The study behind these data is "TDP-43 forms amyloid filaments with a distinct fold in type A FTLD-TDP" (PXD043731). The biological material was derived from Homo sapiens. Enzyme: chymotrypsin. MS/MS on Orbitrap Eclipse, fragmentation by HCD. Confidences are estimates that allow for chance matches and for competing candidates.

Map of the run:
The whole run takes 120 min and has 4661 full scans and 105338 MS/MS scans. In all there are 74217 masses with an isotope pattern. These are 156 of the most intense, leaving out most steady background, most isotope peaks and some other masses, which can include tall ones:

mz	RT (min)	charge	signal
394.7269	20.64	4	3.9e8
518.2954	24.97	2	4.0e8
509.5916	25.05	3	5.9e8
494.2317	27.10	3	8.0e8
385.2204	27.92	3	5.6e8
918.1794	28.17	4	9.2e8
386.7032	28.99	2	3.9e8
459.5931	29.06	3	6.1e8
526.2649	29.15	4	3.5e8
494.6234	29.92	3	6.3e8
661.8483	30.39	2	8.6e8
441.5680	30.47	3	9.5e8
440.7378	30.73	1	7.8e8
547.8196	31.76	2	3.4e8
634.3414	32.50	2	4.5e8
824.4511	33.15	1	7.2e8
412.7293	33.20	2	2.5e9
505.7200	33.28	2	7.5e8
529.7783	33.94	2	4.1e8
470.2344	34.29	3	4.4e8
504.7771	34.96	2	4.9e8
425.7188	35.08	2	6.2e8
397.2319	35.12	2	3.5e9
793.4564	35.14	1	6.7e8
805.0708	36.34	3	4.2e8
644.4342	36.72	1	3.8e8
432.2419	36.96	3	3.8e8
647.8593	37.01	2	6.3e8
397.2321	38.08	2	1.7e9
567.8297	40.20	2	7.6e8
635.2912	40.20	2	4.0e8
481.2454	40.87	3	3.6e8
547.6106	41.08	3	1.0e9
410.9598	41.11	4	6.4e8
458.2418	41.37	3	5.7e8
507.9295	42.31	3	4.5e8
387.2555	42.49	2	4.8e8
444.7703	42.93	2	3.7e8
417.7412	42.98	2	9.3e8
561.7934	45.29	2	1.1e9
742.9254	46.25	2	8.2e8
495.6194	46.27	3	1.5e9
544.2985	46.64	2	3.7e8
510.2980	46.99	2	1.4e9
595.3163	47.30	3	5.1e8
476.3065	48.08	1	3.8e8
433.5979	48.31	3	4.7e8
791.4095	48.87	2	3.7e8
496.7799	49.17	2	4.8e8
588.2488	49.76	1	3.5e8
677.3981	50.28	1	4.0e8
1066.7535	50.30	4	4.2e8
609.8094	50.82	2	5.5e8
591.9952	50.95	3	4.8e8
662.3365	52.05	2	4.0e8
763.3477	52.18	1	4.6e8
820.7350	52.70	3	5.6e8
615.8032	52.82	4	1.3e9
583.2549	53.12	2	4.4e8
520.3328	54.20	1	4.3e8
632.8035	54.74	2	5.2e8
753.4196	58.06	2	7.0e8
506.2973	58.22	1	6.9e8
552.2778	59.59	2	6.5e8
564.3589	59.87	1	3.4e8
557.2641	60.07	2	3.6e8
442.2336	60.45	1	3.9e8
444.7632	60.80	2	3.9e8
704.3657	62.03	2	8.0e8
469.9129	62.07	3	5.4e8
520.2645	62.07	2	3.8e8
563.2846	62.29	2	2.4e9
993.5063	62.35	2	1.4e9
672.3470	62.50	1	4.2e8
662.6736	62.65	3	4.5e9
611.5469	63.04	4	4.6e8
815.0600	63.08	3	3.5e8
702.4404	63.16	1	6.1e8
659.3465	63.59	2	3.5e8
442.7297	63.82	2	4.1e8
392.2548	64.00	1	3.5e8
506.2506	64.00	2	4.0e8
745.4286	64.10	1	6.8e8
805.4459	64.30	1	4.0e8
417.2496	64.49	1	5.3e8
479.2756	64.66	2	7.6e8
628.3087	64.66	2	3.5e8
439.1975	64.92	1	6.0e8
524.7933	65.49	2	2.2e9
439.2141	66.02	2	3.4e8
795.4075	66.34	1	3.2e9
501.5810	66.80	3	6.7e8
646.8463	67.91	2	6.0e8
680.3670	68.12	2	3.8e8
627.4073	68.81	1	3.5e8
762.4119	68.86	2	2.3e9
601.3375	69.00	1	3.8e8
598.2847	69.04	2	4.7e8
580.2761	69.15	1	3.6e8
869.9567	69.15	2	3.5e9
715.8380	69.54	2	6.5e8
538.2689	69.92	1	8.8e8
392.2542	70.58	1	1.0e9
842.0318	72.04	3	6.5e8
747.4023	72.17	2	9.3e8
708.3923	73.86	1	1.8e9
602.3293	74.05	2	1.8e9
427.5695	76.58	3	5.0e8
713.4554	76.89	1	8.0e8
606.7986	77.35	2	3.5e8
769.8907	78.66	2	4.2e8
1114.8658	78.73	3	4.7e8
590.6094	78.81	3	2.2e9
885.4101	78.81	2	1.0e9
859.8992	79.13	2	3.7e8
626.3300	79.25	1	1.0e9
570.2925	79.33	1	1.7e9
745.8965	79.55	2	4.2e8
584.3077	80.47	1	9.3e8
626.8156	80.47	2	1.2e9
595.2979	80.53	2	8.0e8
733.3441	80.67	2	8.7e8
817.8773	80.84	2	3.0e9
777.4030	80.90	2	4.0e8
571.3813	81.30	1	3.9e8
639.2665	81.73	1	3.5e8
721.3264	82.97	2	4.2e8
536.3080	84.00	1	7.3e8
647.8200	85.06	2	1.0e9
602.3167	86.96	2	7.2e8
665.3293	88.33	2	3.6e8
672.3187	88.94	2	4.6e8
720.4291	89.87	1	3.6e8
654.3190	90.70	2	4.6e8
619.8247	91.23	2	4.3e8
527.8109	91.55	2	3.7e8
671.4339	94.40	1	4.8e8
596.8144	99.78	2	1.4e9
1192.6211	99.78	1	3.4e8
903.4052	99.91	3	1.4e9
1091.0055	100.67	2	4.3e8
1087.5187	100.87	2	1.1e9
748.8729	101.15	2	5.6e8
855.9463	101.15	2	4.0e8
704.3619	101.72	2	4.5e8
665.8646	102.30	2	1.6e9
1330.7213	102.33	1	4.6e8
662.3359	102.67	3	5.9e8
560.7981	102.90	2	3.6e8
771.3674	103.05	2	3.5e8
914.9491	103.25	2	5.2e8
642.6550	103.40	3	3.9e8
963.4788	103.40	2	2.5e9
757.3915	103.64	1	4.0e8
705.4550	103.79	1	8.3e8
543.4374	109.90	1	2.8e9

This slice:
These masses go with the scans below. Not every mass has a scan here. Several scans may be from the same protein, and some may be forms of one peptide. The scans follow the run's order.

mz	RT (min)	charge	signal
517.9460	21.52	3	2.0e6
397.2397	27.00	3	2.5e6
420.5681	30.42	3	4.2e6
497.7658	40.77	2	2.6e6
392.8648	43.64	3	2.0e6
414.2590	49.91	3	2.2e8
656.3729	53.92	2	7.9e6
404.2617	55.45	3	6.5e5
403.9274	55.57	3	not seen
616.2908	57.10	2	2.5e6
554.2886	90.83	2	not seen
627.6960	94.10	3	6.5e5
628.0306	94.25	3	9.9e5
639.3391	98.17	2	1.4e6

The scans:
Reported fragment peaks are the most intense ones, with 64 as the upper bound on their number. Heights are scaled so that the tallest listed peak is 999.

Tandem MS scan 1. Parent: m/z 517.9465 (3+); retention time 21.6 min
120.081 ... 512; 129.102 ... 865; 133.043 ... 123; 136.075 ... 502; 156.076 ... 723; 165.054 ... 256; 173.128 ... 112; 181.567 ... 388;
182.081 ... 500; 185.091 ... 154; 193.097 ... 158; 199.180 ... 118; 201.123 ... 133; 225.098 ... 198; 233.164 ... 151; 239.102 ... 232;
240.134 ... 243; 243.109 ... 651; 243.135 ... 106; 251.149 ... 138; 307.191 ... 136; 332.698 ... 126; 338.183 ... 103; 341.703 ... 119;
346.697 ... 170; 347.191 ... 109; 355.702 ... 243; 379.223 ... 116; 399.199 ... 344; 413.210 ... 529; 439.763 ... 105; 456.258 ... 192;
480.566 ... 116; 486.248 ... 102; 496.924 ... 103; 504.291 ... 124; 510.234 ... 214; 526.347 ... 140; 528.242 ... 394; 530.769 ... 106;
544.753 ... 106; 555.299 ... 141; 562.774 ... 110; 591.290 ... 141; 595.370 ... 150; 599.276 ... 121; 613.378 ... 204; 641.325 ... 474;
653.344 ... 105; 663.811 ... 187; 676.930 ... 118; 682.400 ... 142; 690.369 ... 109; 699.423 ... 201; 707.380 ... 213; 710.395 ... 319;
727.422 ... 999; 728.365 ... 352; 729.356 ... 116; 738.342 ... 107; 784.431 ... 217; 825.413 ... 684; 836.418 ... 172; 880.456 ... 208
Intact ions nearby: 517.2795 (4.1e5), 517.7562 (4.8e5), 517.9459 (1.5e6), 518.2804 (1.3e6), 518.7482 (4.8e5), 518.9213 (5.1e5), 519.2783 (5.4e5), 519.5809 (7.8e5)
Putative peptide: RKLQSNPSLEGVSH (prob. 0.99)
Peak annotations:
156.076,y1
173.128,internal-SL-CO
185.091,internal-PS
201.123,internal-SL
225.098,y2-H2O
243.109,y2
243.135,internal-LE
307.191,b5^2+
355.702,b6-NH3^2+
399.199,y4
413.210,y8^2+
456.258,b8^2+
504.291,b9-NH3^2+
510.234,y5-H2O
526.347,b4
528.242,y5
595.370,b5-H2O
613.378,b5
641.325,y6
690.369,b13-NH3^2+
699.423,a6
710.395,b6-NH3
727.422,b6
728.365,y7
825.413,y8

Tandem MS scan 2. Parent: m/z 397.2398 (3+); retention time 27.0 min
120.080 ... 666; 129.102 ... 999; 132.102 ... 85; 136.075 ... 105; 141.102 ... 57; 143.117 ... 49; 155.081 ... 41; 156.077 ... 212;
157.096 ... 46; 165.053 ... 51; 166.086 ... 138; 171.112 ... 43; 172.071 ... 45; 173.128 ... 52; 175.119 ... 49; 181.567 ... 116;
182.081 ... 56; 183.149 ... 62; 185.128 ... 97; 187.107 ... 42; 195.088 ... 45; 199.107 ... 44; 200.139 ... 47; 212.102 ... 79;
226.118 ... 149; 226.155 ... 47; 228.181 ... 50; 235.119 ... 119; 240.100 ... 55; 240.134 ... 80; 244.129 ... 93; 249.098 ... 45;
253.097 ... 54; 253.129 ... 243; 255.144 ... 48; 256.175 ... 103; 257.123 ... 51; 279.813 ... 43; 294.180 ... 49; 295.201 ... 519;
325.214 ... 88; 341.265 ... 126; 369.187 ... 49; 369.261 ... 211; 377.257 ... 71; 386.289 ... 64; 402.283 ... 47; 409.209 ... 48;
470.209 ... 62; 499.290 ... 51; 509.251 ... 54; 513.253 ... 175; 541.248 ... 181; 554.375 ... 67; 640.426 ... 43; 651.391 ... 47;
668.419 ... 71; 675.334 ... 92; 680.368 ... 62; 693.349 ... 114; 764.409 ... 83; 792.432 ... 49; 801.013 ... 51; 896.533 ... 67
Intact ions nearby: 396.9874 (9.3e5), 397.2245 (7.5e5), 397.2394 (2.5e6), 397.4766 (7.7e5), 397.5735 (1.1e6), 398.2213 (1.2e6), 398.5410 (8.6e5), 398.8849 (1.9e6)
Putative peptide: RVIKGNIDKF (prob. 0.99)
Peak annotations:
120.080,b2-NH3^2+
166.086,y1
228.181,a2
256.175,b2
294.180,y2
341.265,a3
369.261,b3
409.209,y3
554.375,b5
640.426,a6
651.391,b6-NH3
668.419,b6
675.334,y6-H2O
693.349,y6
896.533,b8

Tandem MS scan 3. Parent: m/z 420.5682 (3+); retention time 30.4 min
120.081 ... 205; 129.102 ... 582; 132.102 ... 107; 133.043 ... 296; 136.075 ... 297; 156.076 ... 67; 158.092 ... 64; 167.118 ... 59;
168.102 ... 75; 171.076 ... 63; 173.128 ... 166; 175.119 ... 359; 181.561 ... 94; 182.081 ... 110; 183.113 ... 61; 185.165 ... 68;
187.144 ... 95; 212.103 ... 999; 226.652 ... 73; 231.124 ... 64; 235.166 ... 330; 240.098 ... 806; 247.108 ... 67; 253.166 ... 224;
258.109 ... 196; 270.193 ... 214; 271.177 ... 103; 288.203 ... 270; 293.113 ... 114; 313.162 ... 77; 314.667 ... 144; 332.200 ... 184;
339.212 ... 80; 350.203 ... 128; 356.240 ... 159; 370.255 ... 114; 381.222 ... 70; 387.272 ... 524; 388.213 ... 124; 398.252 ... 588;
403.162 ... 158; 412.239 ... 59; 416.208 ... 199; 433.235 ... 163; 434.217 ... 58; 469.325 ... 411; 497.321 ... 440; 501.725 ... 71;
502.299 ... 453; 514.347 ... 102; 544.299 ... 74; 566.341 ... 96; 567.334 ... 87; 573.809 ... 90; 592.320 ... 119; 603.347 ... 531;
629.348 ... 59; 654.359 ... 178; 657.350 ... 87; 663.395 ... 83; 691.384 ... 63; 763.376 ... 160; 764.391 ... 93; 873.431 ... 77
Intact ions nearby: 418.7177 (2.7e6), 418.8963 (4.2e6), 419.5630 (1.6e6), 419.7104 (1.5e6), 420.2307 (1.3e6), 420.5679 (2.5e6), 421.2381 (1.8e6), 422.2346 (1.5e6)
Putative peptide: IRQVC[+57.0215]TDVIR (prob. 0.99)
Peak annotations:
133.043,Imm-C(cam)
158.092,y1-NH3
175.119,y1
253.166,b2-NH3
270.193,b2
271.177,y2-NH3
288.203,y2
370.255,a3
381.222,b3-NH3
387.272,y3
398.252,b3
469.325,a4
497.321,b4
502.299,y4
573.809,y9^2+
603.347,y5
657.350,b5
763.376,y6
873.431,b7

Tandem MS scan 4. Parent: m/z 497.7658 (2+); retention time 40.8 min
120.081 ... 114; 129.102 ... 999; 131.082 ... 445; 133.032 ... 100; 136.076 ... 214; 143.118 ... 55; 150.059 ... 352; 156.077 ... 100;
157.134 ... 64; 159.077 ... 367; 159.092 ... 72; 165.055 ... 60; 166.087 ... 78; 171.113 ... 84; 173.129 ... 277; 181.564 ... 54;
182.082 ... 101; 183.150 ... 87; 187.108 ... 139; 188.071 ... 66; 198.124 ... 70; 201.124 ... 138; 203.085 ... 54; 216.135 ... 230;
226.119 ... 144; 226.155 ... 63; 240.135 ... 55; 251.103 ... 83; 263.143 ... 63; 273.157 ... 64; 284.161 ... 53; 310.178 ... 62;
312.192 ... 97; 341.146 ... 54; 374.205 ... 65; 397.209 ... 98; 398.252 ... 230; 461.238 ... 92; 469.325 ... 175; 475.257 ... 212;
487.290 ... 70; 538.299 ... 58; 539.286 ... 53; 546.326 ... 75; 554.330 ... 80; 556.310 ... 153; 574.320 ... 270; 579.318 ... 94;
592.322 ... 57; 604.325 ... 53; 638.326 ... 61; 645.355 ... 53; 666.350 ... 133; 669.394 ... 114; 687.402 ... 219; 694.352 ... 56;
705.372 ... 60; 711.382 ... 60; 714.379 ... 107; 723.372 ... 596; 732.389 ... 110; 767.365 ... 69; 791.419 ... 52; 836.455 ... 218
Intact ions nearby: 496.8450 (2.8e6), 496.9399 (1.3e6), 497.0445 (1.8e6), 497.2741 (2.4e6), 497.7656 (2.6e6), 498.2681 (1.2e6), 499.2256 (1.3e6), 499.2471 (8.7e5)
Putative peptide: SALGSKTSLM (prob. 0.99)
Peak annotations:
131.082,a2
150.059,y1
159.077,b2
263.143,y2
273.157,internal-GSK
374.205,internal-GSKT
579.318,y5
645.355,b7
666.350,y6
714.379,b8-H2O
723.372,y7
732.389,b8
836.455,y8

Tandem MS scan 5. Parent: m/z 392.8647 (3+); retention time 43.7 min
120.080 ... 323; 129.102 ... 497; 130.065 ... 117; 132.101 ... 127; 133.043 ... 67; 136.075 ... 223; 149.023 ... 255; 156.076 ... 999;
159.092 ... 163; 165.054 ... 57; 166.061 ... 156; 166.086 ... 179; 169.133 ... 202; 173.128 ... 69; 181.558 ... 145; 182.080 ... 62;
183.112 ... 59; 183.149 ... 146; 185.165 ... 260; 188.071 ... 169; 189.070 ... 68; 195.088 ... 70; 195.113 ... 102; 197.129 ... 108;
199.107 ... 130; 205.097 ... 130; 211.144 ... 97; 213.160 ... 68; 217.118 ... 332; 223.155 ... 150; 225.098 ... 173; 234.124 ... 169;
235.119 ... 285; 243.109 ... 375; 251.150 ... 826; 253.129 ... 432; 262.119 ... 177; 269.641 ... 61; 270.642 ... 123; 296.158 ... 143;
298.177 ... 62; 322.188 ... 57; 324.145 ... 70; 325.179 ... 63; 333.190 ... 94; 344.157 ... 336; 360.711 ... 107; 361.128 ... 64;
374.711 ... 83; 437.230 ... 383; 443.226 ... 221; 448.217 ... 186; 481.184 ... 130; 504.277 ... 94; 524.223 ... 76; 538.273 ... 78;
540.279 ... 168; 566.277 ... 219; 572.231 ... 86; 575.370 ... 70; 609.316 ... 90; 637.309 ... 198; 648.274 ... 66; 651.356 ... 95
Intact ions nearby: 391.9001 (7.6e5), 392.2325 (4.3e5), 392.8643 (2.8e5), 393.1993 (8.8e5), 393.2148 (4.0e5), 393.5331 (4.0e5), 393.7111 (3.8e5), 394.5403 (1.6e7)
Putative peptide: LHWEAPVTSH (prob. 0.99)
Peak annotations:
156.076,y1
159.092,Imm-W
223.155,a2
225.098,y2-H2O
243.109,y2
251.150,b2
270.642,y5^2+
298.177,internal-PVT
344.157,y3
437.230,b3
443.226,y4
524.223,internal-HWEA
538.273,a4
540.279,y5
566.277,b4
609.316,a5
637.309,b5

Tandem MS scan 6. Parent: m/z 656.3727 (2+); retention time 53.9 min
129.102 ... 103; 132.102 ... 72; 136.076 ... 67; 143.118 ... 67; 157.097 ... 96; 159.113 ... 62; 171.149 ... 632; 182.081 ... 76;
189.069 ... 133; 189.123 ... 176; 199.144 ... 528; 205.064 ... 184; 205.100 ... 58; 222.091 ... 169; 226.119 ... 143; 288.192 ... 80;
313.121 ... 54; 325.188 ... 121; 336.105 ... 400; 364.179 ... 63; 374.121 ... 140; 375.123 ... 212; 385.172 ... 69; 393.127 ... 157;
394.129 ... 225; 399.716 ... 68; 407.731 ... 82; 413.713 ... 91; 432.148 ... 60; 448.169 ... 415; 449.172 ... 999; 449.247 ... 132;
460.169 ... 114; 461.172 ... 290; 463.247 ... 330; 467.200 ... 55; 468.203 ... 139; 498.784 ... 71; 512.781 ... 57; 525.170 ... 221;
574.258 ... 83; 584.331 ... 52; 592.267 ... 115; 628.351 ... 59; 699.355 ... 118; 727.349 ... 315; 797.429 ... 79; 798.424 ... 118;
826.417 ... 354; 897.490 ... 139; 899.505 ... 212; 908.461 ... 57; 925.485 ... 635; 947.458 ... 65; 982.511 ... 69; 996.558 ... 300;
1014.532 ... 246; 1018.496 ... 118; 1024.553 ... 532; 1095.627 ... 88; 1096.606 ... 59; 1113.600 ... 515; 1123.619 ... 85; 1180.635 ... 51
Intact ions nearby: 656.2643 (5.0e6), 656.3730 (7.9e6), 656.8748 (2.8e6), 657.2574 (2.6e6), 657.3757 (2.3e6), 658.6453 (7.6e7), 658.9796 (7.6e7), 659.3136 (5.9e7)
Putative peptide: VVVDNRNQVVGL (prob. 0.99)
Peak annotations:
132.102,y1
171.149,a2
189.123,y2
199.144,b2
288.192,y3
463.247,b8^2+
512.781,b9^2+
797.429,b7
897.490,a8
899.505,y8
908.461,b8-NH3
925.485,b8
996.558,a9
1014.532,y9
1024.553,b9
1095.627,a10
1113.600,y10
1123.619,b10
1180.635,b11

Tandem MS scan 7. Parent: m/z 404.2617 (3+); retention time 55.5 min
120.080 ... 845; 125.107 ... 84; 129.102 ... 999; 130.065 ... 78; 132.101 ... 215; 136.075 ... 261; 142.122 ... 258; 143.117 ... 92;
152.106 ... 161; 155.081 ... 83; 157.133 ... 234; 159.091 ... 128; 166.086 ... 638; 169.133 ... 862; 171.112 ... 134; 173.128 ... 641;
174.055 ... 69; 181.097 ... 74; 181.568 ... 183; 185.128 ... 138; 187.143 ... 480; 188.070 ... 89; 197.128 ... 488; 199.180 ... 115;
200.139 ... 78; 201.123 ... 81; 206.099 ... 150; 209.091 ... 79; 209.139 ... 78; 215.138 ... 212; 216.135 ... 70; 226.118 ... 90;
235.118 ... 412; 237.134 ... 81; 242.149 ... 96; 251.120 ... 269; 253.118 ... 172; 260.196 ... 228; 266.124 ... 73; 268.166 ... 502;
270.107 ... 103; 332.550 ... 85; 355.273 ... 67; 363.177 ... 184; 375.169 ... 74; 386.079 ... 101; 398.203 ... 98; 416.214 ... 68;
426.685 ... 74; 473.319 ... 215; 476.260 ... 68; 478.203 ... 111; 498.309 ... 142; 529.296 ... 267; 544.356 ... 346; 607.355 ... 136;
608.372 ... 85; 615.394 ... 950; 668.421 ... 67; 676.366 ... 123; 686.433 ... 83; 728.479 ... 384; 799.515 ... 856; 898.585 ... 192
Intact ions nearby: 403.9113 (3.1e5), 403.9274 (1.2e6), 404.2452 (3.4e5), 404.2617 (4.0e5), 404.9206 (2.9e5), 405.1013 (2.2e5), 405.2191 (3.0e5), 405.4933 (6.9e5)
Putative peptide: LTPVAIAAGRKL via the M+1 peak (prob. 0.99)
Peak annotations:
132.101,y1
187.143,a2
197.128,b2-H2O
200.139,y3-NH3^2+
215.138,b2
260.196,y2
268.166,internal-PVA
332.550,y10^3+
473.319,y4
544.356,y5
615.394,y6
728.479,y7
799.515,y8
898.585,y9

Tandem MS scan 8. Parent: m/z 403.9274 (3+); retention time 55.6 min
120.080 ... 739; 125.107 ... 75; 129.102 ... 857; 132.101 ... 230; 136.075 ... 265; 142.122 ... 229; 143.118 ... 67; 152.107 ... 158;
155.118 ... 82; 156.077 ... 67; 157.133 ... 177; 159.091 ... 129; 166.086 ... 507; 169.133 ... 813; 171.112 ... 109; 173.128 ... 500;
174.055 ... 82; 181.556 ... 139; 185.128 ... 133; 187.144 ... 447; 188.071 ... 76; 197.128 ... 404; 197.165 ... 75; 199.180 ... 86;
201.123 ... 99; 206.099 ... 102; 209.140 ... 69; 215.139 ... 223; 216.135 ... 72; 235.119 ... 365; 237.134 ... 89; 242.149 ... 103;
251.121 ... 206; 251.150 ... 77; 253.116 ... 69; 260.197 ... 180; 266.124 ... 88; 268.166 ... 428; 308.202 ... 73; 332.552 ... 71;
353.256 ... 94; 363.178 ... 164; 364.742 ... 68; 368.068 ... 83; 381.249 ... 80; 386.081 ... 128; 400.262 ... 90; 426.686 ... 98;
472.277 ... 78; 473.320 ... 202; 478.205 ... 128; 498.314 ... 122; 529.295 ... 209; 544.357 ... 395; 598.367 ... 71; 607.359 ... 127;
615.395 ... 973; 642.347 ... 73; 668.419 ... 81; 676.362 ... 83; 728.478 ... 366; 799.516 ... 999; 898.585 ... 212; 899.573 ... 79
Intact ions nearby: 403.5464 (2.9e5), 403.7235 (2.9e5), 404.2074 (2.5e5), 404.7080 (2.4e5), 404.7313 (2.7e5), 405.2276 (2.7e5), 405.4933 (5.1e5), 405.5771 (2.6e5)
Putative peptide: LTPVAIAAGRKL (prob. 0.99)
Peak annotations:
132.101,y1
187.144,a2
197.128,b2-H2O
215.139,b2
260.197,y2
268.166,internal-PVA
308.202,y6^2+
332.552,y10^3+
364.742,y7^2+
381.249,internal-PVAI
400.262,y8^2+
473.320,y4
544.357,y5
598.367,y6-NH3
615.395,y6
728.478,y7
799.516,y8
898.585,y9

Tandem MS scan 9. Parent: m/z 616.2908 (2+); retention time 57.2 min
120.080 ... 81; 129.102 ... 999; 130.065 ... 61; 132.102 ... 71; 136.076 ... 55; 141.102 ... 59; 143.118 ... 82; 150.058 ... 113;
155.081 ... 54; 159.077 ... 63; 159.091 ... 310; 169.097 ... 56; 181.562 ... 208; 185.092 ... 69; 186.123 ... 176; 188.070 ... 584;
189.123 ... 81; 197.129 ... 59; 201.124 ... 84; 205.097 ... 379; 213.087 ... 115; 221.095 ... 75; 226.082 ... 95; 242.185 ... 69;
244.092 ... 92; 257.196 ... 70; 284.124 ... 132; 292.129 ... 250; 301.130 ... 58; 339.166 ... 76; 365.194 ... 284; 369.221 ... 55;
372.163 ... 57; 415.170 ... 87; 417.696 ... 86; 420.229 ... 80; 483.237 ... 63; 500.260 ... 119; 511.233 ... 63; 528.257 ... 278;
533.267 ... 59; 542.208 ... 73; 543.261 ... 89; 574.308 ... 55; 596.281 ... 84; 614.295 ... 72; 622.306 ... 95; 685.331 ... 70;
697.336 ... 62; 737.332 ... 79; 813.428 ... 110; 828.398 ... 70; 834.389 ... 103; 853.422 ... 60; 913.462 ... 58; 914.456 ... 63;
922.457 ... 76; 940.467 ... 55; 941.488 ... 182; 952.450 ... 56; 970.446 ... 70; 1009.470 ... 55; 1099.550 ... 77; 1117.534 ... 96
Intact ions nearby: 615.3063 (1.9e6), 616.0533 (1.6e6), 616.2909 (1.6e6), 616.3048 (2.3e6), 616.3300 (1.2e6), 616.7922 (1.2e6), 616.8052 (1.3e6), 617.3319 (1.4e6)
Putative peptide: LNHYPVESSW (prob. 0.99)
Peak annotations:
136.076,Imm-Y
159.091,Imm-W
205.097,y1
292.129,y2
365.194,b3
500.260,a4
511.233,b4-NH3
528.257,b4
853.422,b7
1009.470,b9-H2O

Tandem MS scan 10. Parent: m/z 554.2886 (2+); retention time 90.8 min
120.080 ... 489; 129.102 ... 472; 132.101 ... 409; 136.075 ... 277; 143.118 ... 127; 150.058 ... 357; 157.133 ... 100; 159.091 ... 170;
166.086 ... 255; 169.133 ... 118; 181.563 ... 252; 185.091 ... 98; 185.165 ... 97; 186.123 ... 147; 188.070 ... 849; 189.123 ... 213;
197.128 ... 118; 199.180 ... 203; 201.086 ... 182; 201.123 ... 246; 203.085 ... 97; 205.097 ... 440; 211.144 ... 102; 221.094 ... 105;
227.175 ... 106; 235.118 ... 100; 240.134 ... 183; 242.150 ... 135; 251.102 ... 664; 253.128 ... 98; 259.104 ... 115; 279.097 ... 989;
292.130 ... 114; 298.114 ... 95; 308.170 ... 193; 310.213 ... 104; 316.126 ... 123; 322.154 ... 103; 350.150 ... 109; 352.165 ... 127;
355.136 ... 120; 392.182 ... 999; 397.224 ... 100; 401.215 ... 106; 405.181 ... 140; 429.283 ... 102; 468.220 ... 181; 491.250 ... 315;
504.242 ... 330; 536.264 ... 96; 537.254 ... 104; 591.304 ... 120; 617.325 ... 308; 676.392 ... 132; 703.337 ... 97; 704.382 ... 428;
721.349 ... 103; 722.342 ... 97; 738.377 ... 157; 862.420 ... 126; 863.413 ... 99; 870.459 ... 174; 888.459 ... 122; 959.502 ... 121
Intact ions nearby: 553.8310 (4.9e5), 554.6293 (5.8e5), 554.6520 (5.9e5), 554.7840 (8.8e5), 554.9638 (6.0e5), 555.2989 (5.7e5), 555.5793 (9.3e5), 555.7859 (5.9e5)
Putative peptide: DYLVIGGGSGGL (prob. 0.99)
Peak annotations:
132.101,y1
136.075,Imm-Y
189.123,y2
251.102,a2
259.104,internal-GGGS
279.097,b2
392.182,b3
491.250,b4
504.242,y7
617.325,y8

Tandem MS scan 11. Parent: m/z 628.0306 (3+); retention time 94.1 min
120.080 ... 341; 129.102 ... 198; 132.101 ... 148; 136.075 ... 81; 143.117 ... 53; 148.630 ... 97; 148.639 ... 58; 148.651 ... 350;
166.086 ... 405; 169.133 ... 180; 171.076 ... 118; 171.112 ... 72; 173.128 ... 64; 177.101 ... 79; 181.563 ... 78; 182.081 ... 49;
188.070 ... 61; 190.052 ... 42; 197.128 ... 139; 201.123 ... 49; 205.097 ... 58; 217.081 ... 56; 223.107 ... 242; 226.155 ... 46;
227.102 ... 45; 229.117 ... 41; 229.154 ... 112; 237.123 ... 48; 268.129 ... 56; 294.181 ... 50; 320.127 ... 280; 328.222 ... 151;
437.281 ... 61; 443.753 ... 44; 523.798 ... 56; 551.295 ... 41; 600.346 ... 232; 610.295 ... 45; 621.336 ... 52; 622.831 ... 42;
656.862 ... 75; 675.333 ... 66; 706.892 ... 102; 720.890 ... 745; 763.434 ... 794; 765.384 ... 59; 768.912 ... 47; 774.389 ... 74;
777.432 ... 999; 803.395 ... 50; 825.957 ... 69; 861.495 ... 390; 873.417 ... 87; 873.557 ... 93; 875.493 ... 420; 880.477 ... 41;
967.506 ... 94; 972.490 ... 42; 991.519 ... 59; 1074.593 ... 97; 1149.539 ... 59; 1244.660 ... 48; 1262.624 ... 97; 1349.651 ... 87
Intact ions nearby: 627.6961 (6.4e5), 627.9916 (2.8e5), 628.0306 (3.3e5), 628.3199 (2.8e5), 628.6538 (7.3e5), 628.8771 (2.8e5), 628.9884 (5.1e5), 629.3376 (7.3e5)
Putative peptide: IRQVC[+57.0215]TDVIRAQLPVL via the M+1 peak (prob. 0.99)
Peak annotations:
132.101,y1
328.222,y3
621.336,b10^2+
656.862,b11^2+
720.890,b12^2+
768.912,b13-NH3^2+
777.432,b13^2+
825.957,b14^2+
873.417,b7
875.493,b15^2+
972.490,b8

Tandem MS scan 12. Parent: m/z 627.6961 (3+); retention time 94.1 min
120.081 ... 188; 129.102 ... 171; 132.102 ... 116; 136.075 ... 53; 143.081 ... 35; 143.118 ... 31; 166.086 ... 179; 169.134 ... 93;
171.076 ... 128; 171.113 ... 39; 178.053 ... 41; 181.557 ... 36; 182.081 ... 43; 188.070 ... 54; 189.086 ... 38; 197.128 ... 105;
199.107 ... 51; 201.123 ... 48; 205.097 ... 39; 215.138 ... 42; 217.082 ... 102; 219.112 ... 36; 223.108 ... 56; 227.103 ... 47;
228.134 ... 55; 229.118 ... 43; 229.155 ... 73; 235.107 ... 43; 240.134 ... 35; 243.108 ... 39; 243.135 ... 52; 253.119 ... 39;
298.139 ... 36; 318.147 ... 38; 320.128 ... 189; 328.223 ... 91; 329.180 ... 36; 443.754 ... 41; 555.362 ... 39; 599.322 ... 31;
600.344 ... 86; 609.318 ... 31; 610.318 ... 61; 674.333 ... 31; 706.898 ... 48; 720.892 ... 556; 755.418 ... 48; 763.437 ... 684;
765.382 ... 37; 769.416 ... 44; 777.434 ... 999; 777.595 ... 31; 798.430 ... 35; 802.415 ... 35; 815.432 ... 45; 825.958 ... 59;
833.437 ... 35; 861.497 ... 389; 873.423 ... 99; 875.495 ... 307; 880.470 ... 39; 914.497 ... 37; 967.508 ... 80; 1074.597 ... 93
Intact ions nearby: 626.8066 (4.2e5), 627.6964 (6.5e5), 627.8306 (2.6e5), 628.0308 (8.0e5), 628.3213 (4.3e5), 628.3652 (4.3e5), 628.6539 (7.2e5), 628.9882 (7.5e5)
Putative peptide: IRQVC[+57.0215]TDVIRAQLPVL (prob. 0.90)
Peak annotations:
132.102,y1
328.223,y3
329.180,b5^2+
720.892,b12^2+
777.434,b13^2+
825.958,b14^2+
873.423,b7
875.495,b15^2+

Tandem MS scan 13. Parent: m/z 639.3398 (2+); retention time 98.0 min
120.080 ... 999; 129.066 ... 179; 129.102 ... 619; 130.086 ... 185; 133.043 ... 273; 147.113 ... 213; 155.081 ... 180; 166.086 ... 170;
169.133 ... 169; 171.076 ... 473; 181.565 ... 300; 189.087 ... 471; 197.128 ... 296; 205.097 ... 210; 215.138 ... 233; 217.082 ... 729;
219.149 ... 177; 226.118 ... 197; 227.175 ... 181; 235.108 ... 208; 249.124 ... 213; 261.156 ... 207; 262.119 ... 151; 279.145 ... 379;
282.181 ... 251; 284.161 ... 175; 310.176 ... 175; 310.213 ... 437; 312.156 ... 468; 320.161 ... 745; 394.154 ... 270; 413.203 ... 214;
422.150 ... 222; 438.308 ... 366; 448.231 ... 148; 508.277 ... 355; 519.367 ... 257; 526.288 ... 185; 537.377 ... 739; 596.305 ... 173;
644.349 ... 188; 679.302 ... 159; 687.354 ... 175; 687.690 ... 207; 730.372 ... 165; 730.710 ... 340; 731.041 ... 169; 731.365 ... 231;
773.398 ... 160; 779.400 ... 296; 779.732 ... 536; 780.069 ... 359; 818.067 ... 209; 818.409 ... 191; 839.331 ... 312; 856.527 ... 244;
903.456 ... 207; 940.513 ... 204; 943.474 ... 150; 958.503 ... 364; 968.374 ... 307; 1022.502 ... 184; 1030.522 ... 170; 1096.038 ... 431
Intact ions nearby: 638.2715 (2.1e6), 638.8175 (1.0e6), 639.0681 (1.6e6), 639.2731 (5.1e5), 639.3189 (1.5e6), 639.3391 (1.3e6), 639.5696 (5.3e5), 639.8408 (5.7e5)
Putative peptide: FGGC[+57.0215]PVIKVPGF (prob. 0.99)
Peak annotations:
120.080,Imm-F
133.043,Imm-C(cam)
166.086,y1
205.097,b2
262.119,b3
320.161,y3
394.154,a4
422.150,b4
856.527,y8
940.513,b9-H2O

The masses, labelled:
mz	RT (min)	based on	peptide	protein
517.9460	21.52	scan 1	RKLQSNPSLEGVSH	DHX30
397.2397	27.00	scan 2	RVIKGNIDKF	CLCN7
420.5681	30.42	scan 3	IRQVC[+57.0215]TDVIR	COL21A1
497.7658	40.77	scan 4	SALGSKTSLM	GSR
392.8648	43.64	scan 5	LHWEAPVTSH	CLCN7
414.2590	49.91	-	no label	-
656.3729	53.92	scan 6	VVVDNRNQVVGL	CLCN7
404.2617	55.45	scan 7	LTPVAIAAGRKL via the M+1 peak	GSR
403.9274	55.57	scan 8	LTPVAIAAGRKL	GSR
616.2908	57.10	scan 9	LNHYPVESSW	DHX30
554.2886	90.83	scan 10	DYLVIGGGSGGL	GSR
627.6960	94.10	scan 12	IRQVC[+57.0215]TDVIRAQLPVL	COL21A1
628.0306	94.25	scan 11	IRQVC[+57.0215]TDVIRAQLPVL via the M+1 peak	COL21A1
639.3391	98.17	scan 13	FGGC[+57.0215]PVIKVPGF	DHX30

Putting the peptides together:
- Scans 1, 9 and 13: 3 peptides of ATP-dependent RNA helicase DHX30 (DHX30, Q7L2E3). These scans cover residues 362-371, 542-555 and 603-614 of its 1194 residues.
- Scans 2, 5 and 6: 3 peptides of H(+)/Cl(-) exchange transporter 7 (CLCN7, P51798). These scans cover residues 157-166, 614-623 and 770-781 of its 805 residues.
- Scans 3, 11 and 12: 2 peptides of Collagen alpha-1(XXI) chain (COL21A1, Q96P44). These scans cover residues 793-808 of its 957 residues.
- Scans 4, 7, 8 and 10: 3 peptides of Glutathione reductase, mitochondrial (GSR, P00390). These scans cover residues 66-77, 251-260 and 382-393 of its 522 residues.